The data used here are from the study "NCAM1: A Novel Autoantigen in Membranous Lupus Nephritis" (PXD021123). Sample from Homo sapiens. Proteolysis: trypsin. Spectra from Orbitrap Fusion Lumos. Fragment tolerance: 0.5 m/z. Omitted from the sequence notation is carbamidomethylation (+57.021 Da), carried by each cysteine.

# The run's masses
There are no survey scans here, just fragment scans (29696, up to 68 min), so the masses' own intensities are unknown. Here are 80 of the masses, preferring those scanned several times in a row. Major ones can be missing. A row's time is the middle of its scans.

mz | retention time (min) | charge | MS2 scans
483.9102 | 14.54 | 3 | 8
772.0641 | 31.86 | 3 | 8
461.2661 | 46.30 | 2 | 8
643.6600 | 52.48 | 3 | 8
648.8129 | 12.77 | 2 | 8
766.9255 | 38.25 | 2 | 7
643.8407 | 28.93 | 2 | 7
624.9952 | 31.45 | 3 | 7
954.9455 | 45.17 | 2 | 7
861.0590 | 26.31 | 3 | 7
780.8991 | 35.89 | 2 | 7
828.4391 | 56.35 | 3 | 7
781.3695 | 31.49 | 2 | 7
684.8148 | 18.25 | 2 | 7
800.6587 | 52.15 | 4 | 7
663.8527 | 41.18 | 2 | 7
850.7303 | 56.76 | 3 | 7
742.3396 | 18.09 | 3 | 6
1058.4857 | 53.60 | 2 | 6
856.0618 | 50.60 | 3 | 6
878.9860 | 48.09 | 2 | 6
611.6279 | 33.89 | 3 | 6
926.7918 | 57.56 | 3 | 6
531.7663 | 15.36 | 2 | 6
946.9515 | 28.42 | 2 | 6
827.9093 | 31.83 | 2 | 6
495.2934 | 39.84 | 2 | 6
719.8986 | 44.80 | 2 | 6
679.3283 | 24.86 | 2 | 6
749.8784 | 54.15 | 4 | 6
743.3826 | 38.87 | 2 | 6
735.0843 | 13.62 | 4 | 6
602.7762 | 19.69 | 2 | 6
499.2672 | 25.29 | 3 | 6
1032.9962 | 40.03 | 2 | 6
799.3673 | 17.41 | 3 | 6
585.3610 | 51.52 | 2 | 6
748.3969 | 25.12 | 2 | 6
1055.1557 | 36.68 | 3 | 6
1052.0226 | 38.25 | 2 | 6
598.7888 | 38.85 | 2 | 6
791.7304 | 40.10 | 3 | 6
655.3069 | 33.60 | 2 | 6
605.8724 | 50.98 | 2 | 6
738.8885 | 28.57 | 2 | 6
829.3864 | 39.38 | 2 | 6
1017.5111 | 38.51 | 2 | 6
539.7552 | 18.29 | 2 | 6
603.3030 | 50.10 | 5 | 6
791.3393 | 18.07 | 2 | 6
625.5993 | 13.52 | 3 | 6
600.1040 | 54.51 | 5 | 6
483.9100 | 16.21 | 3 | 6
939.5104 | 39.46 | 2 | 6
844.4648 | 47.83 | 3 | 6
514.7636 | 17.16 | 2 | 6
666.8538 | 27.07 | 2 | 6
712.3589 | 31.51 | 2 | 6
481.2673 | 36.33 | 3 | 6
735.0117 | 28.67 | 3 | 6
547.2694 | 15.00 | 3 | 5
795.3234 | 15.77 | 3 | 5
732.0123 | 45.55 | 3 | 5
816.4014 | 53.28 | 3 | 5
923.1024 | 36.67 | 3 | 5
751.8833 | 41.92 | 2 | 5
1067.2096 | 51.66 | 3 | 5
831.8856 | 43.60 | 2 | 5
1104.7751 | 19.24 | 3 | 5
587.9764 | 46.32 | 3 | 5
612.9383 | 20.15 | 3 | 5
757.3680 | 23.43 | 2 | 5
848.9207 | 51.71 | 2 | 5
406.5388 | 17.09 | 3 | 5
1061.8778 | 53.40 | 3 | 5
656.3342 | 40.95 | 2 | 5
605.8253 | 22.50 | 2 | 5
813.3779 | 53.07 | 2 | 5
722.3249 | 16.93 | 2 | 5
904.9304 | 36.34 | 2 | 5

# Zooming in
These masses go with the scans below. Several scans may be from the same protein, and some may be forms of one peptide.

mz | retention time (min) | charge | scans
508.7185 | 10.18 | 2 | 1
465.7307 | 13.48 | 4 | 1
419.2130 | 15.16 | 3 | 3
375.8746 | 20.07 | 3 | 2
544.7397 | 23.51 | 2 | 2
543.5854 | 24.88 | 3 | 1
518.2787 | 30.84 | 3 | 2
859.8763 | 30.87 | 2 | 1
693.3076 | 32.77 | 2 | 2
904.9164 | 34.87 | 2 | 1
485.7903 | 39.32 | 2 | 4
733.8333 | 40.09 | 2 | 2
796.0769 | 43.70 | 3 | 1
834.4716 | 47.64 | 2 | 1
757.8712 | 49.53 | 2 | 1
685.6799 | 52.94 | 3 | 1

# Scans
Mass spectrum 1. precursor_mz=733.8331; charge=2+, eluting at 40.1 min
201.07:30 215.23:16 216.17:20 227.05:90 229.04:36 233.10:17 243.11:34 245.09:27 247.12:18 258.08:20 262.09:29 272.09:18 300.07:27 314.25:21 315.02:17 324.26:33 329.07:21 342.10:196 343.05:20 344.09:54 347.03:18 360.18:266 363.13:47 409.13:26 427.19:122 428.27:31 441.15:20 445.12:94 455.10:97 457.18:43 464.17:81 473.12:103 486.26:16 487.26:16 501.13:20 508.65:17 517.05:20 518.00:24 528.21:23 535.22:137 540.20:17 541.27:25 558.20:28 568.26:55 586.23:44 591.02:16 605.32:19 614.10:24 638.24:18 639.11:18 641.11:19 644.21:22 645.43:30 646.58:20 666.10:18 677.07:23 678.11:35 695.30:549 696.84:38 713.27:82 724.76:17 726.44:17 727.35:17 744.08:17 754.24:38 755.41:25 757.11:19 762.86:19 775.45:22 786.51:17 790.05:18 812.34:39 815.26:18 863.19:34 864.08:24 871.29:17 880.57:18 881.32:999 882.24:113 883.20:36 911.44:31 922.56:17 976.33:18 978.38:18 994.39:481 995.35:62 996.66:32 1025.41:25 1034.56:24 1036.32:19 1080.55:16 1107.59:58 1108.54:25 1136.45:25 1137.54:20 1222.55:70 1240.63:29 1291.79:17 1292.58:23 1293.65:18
ID: EDDLLWCATTSR
How sure: 0.99
Marked peaks:
262.09: y2
363.13: y3
464.17: y4
535.22: y5
695.30: y6
881.32: y7
994.39: y8
1107.59: y9
1222.55: y10
360.18: b3
473.12: b4
586.23: b5
1292.58: b11
227.05: b2-H2O
342.10: b3-H2O
455.10: b4-H2O
568.26: b5-H2O
754.24: b6-H2O
445.12: a4
558.20: a5
882.24: y7 iso1
995.35: y8 iso1
1108.54: y9 iso1
1293.65: b11 iso1

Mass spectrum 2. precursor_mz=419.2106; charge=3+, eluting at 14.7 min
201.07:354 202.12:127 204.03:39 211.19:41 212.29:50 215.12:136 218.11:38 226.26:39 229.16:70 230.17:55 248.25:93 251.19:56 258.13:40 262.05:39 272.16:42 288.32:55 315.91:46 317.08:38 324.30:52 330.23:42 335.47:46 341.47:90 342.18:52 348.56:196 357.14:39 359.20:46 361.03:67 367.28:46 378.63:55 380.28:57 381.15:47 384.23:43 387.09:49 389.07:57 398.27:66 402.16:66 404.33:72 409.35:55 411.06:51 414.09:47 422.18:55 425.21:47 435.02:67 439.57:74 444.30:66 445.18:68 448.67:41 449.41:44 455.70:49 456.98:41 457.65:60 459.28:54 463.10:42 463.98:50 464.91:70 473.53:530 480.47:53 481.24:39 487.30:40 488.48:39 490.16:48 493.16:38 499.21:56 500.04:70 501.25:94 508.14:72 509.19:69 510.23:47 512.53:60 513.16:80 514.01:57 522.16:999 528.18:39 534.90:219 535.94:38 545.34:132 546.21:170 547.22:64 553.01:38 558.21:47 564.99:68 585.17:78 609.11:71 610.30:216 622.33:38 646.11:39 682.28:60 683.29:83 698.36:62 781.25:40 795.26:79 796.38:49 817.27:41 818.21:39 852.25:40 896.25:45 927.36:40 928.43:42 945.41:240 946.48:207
ID: [Gln->pyro-Glu]-QPGNETADTVLK
How sure: 0.90
Marked peaks:
359.20: y3
610.30: b6
341.47: b7(2+)
248.25: b3-H2O
546.21: b11-H2O(2+)

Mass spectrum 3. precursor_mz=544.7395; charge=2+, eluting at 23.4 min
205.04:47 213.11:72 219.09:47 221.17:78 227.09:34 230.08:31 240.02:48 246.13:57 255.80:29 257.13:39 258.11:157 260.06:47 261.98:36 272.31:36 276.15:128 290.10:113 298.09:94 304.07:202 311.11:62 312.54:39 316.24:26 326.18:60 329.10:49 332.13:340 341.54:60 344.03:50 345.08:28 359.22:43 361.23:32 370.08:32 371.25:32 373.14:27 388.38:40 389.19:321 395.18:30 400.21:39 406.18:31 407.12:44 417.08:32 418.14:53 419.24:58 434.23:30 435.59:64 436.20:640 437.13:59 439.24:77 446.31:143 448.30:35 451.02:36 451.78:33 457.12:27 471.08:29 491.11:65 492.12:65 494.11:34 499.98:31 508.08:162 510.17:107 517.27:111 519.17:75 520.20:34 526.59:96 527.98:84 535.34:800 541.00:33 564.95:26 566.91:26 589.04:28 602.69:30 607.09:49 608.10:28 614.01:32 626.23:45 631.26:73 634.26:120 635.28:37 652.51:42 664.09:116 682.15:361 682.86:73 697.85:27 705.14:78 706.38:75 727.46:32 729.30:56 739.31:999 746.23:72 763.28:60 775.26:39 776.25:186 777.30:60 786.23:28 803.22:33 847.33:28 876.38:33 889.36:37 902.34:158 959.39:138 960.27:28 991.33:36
ID: EGYGFVCEK
How sure: 0.99
Marked peaks:
276.15: y2
436.20: y3
535.34: y4
682.15: y5
739.31: y6
902.34: y7
959.39: y8
407.12: b4
258.11: y2-H2O
418.14: y3-H2O
517.27: y4-H2O
332.13: b3-H2O
389.19: b4-H2O
437.13: y3 iso1
960.27: y8 iso1

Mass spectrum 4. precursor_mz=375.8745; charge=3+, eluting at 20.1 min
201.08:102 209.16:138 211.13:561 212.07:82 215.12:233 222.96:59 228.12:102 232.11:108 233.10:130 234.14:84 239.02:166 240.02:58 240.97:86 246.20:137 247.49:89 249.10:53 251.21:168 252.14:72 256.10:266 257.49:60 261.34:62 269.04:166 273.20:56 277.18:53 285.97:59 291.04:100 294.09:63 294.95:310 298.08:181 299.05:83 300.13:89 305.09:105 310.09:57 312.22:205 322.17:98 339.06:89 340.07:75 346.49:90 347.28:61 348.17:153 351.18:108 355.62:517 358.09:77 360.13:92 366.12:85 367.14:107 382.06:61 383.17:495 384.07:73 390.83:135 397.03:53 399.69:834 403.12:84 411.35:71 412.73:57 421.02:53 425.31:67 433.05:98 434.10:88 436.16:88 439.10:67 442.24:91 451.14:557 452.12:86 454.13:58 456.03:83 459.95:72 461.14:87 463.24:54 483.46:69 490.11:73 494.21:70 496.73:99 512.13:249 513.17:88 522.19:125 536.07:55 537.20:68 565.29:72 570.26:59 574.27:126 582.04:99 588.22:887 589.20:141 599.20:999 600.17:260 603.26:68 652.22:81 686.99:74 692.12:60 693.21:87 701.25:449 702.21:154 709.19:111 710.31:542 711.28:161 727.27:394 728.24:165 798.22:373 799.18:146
ID: TLLPLHCGSK
How sure: 0.99
Marked peaks:
234.14: y2
291.04: y3
451.14: y4
588.22: y5
294.95: y5(2+)
701.25: y6
351.18: y6(2+)
798.22: y7
399.69: y7(2+)
215.12: b2
425.31: b4
300.13: a3
452.12: y4 iso1
589.20: y5 iso1
702.21: y6 iso1
799.18: y7 iso1

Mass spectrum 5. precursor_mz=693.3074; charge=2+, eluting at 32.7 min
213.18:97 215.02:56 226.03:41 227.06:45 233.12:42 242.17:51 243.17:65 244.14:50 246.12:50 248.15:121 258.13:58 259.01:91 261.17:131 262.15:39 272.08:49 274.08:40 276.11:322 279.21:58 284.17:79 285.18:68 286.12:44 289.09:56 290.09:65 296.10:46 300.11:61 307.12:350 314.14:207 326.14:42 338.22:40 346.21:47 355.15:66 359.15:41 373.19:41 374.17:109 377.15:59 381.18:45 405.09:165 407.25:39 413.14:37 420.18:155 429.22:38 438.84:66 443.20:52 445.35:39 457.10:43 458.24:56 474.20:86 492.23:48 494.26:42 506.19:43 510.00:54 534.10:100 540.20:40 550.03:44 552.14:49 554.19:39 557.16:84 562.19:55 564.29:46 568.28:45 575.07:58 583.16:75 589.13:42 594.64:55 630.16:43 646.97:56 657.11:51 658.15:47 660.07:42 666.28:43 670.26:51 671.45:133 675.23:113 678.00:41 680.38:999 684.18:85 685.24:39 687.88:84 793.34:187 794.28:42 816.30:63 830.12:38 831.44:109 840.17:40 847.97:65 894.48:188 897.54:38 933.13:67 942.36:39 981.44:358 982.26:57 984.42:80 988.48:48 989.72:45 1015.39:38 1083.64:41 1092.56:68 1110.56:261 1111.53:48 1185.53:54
ID: DCESTLPYICK
How sure: 0.99
Marked peaks:
307.12: y2
420.18: y3
680.38: y5
793.34: y6
894.48: y7
981.44: y8
1110.56: y9
276.11: b2
405.09: b3
492.23: b4
289.09: y2-H2O
290.09: y2-NH3
1092.56: y9-H2O
258.13: b2-H2O
259.01: b2-NH3
474.20: b4-H2O
575.07: b5-H2O
248.15: a2
377.15: a3
684.18: precursor-H2O(2+)
794.28: y6 iso1
982.26: y8 iso1
1111.53: y9 iso1

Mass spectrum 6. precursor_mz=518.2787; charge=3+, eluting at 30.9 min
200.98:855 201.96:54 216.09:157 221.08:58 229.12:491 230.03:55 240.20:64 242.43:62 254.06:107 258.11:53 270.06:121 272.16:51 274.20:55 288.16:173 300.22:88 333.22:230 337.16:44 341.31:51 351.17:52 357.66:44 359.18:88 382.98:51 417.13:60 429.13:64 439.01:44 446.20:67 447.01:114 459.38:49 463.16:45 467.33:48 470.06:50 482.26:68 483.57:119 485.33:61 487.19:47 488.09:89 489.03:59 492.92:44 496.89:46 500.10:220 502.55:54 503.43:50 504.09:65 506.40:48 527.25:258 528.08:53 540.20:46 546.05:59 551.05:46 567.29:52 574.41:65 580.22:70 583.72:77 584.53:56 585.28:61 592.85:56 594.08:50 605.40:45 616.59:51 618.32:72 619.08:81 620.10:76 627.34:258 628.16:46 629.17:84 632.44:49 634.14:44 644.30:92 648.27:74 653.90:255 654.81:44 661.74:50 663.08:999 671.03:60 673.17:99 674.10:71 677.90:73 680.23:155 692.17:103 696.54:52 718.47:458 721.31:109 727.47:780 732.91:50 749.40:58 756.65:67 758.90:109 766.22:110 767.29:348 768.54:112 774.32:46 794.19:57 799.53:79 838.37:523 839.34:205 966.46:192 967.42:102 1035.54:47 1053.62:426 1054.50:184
ID: VEASISKASSFLGEK
How sure: 0.99
Marked peaks:
333.22: y3
446.20: y4
680.23: y6
767.29: y7
838.37: y8
966.46: y9
483.57: y9(2+)
1053.62: y10
527.25: y10(2+)
627.34: y12(2+)
663.08: y13(2+)
727.47: y14(2+)
229.12: b2
300.22: b3
500.10: b5
653.90: y13-H2O(2+)
718.47: y14-H2O(2+)
200.98: a2
359.18: a4
839.34: y8 iso1
967.42: y9 iso1
1054.50: y10 iso1

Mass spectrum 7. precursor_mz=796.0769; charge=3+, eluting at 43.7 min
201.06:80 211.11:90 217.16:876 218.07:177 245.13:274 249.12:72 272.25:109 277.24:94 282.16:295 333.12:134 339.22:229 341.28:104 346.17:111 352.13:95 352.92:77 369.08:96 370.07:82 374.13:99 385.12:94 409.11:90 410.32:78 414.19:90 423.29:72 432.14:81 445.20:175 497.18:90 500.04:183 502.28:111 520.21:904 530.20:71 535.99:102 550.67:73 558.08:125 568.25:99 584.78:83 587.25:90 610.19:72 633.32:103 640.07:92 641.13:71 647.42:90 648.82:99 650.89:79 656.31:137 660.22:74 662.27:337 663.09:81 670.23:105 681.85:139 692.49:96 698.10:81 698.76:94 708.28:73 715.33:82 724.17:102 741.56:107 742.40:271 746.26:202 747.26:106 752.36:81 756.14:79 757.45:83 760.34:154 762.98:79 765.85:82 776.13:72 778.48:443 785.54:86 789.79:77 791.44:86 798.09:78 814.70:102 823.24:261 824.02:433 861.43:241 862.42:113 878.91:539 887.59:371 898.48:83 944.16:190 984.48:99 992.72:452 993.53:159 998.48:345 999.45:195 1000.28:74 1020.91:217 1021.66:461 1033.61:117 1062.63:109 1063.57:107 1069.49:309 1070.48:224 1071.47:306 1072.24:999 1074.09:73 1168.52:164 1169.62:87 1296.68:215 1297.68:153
ID: MITGPLQYSVQVAHDNTVVASR
How sure: 0.99
Marked peaks:
333.12: y3
432.14: y4
746.26: y7
861.43: y8
998.48: y9
1069.49: y10
1168.52: y11
584.78: y11(2+)
1296.68: y12
648.82: y12(2+)
887.59: y16(2+)
944.16: y17(2+)
992.72: y18(2+)
662.27: y18(3+)
1071.47: y20(2+)
245.13: b2
346.17: b3
414.19: y4-H2O
217.16: a2
747.26: y7 iso1
862.42: y8 iso1
999.45: y9 iso1
1070.48: y10 iso1
1169.62: y11 iso1
1297.68: y12 iso1

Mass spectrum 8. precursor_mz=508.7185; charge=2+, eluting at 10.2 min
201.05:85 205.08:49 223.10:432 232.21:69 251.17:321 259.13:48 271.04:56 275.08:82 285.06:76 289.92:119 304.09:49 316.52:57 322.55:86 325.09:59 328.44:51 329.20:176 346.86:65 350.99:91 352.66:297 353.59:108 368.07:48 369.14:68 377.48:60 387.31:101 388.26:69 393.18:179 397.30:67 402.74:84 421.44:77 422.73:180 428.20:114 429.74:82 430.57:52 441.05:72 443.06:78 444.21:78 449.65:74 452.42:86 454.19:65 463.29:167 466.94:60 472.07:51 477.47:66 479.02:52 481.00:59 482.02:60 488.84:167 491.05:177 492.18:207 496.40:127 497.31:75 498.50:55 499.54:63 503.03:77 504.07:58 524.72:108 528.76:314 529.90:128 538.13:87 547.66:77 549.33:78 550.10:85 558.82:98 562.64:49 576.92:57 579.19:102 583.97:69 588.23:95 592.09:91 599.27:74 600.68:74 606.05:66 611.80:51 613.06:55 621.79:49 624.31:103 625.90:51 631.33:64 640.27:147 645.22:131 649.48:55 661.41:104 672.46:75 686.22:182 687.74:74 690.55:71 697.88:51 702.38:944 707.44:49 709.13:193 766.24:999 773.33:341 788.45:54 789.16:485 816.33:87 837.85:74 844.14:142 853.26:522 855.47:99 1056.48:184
ID: YSGGCVAM[Oxidation]R
How sure: 0.99
Marked peaks:
393.18: y3
492.18: y4
709.13: y6
766.24: y7
853.26: y8
251.17: b2
624.31: b6
304.09: y2-H2O
223.10: a2

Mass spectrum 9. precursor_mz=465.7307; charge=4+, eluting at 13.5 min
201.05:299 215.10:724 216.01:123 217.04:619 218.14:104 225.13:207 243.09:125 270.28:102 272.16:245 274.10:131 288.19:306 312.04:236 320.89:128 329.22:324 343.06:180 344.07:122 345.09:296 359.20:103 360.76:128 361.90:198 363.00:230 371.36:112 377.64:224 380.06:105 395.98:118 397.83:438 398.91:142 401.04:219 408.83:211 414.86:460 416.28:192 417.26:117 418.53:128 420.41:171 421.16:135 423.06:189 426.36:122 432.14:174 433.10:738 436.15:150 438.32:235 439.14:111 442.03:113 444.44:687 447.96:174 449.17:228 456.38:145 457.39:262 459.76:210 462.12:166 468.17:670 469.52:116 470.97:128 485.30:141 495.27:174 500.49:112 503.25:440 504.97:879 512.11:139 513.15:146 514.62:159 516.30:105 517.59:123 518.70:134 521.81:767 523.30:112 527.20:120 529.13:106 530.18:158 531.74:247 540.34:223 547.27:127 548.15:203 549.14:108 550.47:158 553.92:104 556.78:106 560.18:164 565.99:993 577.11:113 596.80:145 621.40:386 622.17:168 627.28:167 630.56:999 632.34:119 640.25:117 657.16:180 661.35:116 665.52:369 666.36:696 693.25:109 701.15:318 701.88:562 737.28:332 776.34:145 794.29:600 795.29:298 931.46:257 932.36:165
ID: ELSEAAEAQHGPHSAVAR
How sure: 0.99
Marked peaks:
345.09: y3
416.28: y4
503.25: y5
640.25: y6
737.28: y7
794.29: y8
397.83: y8(2+)
931.46: y9
565.99: y11(2+)
630.56: y12(2+)
665.52: y13(2+)
444.44: y13(3+)
701.15: y14(2+)
468.17: y14(3+)
243.09: b2
215.10: a2
530.18: b5 or y10(2+)
795.29: y8 iso1
932.36: y9 iso1

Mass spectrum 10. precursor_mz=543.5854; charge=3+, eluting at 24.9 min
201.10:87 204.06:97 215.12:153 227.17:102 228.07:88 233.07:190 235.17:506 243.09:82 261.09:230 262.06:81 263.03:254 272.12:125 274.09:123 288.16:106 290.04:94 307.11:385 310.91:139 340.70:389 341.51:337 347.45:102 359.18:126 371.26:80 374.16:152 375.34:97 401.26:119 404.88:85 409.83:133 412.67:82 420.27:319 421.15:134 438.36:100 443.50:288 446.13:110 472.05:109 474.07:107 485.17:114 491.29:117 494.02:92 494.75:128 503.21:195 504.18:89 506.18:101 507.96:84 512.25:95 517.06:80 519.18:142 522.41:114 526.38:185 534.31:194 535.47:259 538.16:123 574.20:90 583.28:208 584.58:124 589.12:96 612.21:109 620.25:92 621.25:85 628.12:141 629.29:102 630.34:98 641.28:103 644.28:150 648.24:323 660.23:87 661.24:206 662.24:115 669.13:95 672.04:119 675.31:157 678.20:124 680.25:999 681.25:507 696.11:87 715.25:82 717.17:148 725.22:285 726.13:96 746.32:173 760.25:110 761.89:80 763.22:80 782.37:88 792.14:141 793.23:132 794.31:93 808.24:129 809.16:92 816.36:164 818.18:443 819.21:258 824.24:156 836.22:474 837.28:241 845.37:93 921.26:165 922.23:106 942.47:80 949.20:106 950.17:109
Relative to scan 5, this peptide measures about 243.13 Da heavier. Recurring here: scan 5's y2, y3 and y5. Moved by the same mass: scan 5's b2 to 519.18 (b4 here), b3 to 648.24 (b5 here).
ID: SRDCESTLPYICK
How sure: 0.99
Marked peaks:
307.11: y2
420.27: y3
583.28: y4
680.25: y5
340.70: y5(2+)
491.29: y8(2+)
359.18: b3
519.18: b4
648.24: b5
836.22: b7
681.25: y5 iso1
837.28: b7 iso1

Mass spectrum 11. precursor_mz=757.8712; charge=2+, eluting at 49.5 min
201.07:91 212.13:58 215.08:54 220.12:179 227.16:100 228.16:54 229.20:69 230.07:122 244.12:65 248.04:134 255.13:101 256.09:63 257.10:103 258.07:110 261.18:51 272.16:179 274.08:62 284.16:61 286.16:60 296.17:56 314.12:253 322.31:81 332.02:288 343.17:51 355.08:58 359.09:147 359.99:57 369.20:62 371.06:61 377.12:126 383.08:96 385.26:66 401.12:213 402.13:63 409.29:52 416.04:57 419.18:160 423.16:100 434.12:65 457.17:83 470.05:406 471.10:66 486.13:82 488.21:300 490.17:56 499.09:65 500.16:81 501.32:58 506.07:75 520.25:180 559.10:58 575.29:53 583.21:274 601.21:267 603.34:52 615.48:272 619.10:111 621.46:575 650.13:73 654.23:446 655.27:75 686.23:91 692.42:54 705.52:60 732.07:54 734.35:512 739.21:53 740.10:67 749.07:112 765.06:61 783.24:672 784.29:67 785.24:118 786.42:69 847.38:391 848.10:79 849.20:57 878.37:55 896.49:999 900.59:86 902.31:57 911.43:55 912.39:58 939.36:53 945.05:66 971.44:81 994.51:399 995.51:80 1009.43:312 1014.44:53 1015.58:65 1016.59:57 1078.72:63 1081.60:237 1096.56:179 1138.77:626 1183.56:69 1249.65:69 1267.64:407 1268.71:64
ID: CSEGSFLLTTFPR
How sure: 0.90
Alternative assignments: SAMETVLQYCKGK (prob. 0.05)
Marked peaks for the first candidate:
272.16: y2
419.18: y3
520.25: y4
621.46: y5
734.35: y6
847.38: y7
994.51: y8
1081.60: y9
1138.77: y10
1267.64: y11
248.04: b2
377.12: b3
434.12: b4
1096.56: b10
255.13: y2-NH3
401.12: y3-H2O
603.34: y5-H2O
1249.65: y11-H2O
230.07: b2-H2O
359.09: b3-H2O
416.04: b4-H2O
650.13: b6-H2O
220.12: a2
749.07: precursor-H2O(2+)
1268.71: y11 iso1

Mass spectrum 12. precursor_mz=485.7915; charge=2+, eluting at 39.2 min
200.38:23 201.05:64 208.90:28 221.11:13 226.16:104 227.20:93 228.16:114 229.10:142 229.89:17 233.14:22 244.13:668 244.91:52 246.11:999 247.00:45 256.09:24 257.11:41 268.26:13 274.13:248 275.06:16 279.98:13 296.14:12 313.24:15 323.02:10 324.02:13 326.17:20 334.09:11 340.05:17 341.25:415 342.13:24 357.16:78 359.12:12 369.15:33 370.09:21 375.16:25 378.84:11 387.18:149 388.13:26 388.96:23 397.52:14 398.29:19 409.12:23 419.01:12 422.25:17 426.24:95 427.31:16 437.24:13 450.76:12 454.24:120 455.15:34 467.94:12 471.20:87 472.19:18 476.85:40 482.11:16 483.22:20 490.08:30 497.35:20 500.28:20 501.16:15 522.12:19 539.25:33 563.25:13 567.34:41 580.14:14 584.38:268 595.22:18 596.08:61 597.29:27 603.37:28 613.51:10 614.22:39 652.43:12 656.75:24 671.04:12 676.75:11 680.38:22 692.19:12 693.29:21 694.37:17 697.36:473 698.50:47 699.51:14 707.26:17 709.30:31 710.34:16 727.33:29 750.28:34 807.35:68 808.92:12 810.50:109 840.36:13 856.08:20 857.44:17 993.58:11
ID: CLLLNIPK
How sure: 0.99
Marked peaks:
244.13: y2
357.16: y3
471.20: y4
584.38: y5
697.36: y6
810.50: y7
274.13: b2
387.18: b3
500.28: b4
614.22: b5
727.33: b6
226.16: y2-H2O
454.24: y4-NH3
567.34: y5-NH3
680.38: y6-NH3
256.09: b2-H2O
369.15: b3-H2O
709.30: b6-H2O
807.35: b7-NH3
246.11: a2
476.85: precursor-H2O(2+)
388.13: b3 iso1
455.15: y4-NH3 iso1
472.19: y4 iso1
698.50: y6 iso1

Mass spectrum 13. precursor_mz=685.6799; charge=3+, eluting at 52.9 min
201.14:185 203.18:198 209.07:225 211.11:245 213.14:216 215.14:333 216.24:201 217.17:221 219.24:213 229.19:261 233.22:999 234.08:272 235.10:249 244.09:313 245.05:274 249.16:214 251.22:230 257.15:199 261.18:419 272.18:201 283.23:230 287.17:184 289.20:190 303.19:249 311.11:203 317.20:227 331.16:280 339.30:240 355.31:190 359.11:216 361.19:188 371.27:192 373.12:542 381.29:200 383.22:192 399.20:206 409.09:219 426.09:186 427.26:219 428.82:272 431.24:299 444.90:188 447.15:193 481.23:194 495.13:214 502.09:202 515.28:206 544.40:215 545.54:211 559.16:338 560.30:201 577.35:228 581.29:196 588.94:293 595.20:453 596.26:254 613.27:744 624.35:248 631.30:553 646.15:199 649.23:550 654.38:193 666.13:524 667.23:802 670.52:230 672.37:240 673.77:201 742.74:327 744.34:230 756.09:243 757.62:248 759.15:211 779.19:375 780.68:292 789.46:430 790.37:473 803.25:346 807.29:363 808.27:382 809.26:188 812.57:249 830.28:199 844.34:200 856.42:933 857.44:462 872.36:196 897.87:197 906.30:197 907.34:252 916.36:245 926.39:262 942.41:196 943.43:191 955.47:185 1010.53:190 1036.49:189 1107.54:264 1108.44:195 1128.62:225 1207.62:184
ID: unidentified

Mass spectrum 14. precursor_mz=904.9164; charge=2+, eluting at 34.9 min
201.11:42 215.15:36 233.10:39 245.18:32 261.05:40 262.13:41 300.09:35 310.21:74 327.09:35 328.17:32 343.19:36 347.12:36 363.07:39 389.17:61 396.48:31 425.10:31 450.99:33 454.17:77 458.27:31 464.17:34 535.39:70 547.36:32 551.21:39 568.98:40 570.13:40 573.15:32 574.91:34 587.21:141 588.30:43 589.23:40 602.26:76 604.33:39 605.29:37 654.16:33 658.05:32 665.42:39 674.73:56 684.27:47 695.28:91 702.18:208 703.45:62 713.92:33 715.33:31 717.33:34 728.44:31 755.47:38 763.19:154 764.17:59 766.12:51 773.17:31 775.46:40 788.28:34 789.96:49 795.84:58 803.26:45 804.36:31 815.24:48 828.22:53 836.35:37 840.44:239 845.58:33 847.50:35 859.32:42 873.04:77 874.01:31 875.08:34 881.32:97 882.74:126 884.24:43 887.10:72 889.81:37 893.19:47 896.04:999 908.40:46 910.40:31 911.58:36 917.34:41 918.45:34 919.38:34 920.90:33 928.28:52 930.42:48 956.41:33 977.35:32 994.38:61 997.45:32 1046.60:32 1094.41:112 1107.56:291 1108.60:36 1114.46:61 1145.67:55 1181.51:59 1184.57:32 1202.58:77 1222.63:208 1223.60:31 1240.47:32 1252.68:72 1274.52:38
Compared with scan 1, the neutral mass is about 342.17 Da heavier. Shared peaks include that scan's y2, y4, y5, y6, y7, y8, y9 and y10. Shifted by that mass: that scan's b3 to 702.18 (b6 here), b4 to 815.24 (b7 here).
ID: EGREDDLLWCATTSR
How sure: 0.99
Marked peaks:
262.13: y2
464.17: y4
535.39: y5
695.28: y6
881.32: y7
994.38: y8
1107.56: y9
1222.63: y10
840.44: y14(2+)
343.19: b3
587.21: b5
702.18: b6
815.24: b7
1114.46: b9
1274.52: b10
454.17: b4-H2O
684.27: b6-H2O
910.40: b8-H2O
896.04: precursor-H2O(2+)
588.30: b5 iso1
1108.60: y9 iso1
1223.60: y10 iso1

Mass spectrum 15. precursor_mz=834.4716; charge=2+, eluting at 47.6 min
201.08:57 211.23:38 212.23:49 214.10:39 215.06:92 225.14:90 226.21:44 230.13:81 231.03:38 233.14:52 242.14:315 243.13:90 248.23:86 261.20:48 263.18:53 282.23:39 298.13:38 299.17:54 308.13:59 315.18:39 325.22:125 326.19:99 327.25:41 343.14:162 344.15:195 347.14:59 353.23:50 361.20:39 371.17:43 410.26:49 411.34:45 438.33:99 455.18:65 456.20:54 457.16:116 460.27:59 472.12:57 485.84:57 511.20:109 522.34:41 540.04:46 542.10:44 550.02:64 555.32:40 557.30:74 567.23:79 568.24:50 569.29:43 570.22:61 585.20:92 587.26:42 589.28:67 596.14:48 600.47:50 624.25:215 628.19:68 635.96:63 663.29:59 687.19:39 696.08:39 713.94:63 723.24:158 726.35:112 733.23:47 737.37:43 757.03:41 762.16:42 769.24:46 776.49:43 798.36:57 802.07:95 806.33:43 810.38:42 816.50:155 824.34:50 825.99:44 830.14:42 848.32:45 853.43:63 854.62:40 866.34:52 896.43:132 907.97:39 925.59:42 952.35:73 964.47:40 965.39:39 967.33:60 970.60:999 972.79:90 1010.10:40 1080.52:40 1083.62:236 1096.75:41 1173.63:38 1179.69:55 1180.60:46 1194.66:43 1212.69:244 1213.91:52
ID: LQTLEIPFHEIVTK
How sure: 0.99
Marked peaks:
248.23: y2
347.14: y3
460.27: y4
589.28: y5
726.35: y6
970.60: y8
1083.62: y9
1212.69: y10
242.14: b2
343.14: b3
585.20: b5
230.13: y2-H2O
1194.66: y10-H2O
225.14: b2-NH3
325.22: b3-H2O
438.33: b4-H2O
567.23: b5-H2O
925.59: b8-NH3
214.10: a2
315.18: a3
557.30: a5

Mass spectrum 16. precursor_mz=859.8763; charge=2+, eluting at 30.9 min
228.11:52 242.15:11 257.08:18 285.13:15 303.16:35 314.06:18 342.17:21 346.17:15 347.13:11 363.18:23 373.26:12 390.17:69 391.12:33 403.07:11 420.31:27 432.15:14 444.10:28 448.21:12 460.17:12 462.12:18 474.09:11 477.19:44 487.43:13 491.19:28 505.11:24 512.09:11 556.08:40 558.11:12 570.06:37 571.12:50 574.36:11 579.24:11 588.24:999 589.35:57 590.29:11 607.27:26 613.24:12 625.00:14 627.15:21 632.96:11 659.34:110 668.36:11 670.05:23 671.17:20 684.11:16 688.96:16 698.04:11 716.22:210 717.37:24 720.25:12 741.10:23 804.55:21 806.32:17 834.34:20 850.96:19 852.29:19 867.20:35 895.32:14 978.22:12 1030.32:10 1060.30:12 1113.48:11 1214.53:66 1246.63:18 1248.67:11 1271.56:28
ID: [Acetyl]-ANGGGGGGGSSGGGGGGGGSSLR
How sure: 0.90
Marked peaks:
804.55: y10
228.11: b2
342.17: b4
570.06: b8
627.15: b9

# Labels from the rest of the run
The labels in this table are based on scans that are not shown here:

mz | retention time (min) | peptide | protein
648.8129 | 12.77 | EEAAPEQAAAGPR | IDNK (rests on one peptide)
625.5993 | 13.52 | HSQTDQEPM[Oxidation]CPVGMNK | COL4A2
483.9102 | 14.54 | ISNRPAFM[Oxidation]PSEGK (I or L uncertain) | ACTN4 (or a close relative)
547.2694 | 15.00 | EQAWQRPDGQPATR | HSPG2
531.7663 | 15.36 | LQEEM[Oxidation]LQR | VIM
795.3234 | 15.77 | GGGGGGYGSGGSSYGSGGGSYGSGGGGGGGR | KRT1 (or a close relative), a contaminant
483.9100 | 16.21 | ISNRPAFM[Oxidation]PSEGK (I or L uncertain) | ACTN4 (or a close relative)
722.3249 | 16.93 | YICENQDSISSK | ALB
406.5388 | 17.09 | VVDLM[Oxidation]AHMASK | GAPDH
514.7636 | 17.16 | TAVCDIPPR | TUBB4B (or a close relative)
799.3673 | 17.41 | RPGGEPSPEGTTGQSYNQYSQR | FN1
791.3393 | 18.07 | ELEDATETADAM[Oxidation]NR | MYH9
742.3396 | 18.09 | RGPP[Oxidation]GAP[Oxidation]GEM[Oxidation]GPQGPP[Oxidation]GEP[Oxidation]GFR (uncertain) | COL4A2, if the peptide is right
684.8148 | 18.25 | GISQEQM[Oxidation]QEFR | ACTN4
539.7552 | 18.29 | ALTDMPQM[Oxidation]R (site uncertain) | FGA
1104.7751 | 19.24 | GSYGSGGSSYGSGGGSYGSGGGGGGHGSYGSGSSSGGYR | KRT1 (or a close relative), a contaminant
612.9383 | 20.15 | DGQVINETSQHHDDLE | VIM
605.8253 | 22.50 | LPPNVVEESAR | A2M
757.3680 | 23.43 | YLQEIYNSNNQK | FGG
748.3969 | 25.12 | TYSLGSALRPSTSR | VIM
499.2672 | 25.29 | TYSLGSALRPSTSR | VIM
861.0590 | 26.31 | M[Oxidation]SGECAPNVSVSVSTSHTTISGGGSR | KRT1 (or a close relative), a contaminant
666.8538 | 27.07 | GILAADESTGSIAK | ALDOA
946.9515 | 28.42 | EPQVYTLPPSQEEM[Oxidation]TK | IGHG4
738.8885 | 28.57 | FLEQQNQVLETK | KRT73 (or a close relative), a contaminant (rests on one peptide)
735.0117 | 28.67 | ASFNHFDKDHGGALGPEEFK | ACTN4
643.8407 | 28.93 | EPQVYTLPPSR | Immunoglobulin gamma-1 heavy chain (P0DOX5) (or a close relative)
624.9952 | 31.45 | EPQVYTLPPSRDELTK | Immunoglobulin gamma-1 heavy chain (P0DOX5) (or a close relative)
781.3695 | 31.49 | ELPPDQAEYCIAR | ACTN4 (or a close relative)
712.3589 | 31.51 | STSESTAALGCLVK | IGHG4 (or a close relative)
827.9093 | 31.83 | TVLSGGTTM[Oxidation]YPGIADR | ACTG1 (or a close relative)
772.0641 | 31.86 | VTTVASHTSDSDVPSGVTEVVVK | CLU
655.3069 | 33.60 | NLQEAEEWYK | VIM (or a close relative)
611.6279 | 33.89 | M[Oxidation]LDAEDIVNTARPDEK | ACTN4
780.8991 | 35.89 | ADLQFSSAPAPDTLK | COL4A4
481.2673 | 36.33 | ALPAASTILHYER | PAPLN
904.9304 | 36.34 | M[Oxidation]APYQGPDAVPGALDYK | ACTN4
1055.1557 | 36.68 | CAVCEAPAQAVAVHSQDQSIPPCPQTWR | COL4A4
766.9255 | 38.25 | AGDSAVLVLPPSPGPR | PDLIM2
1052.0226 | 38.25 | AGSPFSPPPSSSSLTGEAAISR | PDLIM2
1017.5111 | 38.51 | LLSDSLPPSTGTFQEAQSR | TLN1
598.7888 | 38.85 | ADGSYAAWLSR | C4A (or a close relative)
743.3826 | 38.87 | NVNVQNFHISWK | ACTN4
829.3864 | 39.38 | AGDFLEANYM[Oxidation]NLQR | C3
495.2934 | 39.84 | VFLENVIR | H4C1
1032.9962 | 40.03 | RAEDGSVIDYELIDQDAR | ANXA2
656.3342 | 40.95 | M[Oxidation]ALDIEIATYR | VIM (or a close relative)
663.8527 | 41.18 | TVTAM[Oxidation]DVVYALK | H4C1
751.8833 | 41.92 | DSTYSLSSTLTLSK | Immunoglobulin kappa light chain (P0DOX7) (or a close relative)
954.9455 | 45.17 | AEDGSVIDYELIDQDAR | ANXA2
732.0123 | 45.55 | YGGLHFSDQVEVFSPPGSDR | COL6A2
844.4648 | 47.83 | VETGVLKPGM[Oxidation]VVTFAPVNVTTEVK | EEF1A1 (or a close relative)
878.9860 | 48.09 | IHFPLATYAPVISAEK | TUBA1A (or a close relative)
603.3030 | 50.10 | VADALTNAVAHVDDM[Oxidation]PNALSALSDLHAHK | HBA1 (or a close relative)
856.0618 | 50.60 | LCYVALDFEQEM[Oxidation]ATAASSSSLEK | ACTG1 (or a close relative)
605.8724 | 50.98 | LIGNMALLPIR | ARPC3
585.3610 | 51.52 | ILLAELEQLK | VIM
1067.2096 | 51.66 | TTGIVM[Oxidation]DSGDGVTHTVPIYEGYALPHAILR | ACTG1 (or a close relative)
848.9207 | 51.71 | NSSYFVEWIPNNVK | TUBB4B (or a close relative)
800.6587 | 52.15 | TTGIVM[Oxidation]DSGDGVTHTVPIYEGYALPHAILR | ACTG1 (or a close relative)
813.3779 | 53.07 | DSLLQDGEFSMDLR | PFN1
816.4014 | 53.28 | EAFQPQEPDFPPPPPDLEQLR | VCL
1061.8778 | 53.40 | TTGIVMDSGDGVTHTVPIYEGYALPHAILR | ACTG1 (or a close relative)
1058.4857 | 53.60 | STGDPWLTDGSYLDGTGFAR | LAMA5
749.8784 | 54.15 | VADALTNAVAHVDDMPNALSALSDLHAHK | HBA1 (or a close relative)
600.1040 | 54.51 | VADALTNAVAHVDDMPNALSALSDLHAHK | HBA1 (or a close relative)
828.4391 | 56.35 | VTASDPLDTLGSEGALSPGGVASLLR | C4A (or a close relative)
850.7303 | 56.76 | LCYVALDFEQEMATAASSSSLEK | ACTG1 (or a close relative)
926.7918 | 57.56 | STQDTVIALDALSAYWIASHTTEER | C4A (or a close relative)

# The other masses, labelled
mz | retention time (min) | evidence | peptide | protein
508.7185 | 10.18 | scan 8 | YSGGCVAM[Oxidation]R | PLA2R1
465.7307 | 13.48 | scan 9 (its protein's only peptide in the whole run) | ELSEAAEAQHGPHSAVAR | STX11 (rests on one peptide)
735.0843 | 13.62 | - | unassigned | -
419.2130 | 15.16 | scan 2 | [Gln->pyro-Glu]-QPGNETADTVLK | VBP1
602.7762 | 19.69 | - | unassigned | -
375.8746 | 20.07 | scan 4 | TLLPLHCGSK | PLA2R1
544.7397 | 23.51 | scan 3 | EGYGFVCEK | PLA2R1
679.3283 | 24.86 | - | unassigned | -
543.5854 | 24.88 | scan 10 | SRDCESTLPYICK | PLA2R1
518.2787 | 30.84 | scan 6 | VEASISKASSFLGEK | C4B
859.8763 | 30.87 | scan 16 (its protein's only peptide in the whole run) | [Acetyl]-ANGGGGGGGSSGGGGGGGGSSLR | KCNMA1 (rests on one peptide)
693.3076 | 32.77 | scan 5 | DCESTLPYICK | PLA2R1
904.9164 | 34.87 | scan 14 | EGREDDLLWCATTSR | PLA2R1
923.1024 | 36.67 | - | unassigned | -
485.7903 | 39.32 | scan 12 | CLLLNIPK | PLA2R1
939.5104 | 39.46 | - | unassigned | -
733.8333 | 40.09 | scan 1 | EDDLLWCATTSR | PLA2R1
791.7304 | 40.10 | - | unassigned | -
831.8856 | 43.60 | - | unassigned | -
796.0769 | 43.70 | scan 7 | MITGPLQYSVQVAHDNTVVASR | PLA2R1
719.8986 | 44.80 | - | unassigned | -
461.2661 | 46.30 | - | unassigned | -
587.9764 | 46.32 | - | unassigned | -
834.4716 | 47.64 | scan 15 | LQTLEIPFHEIVTK | NPHS2
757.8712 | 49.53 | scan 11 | CSEGSFLLTTFPR | -
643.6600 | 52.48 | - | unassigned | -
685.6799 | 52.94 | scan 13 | unassigned | -

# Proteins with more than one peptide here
- Scans 1, 3, 4, 5, 7, 8, 10, 12 and 14: 9 peptides of Secretory phospholipase A2 receptor (PLA2R1, Q13018). These scans cover residues 121-142, 195-209, 343-355, 613-621, 782-791, 969-976 and 1090-1098 of its 1463 residues.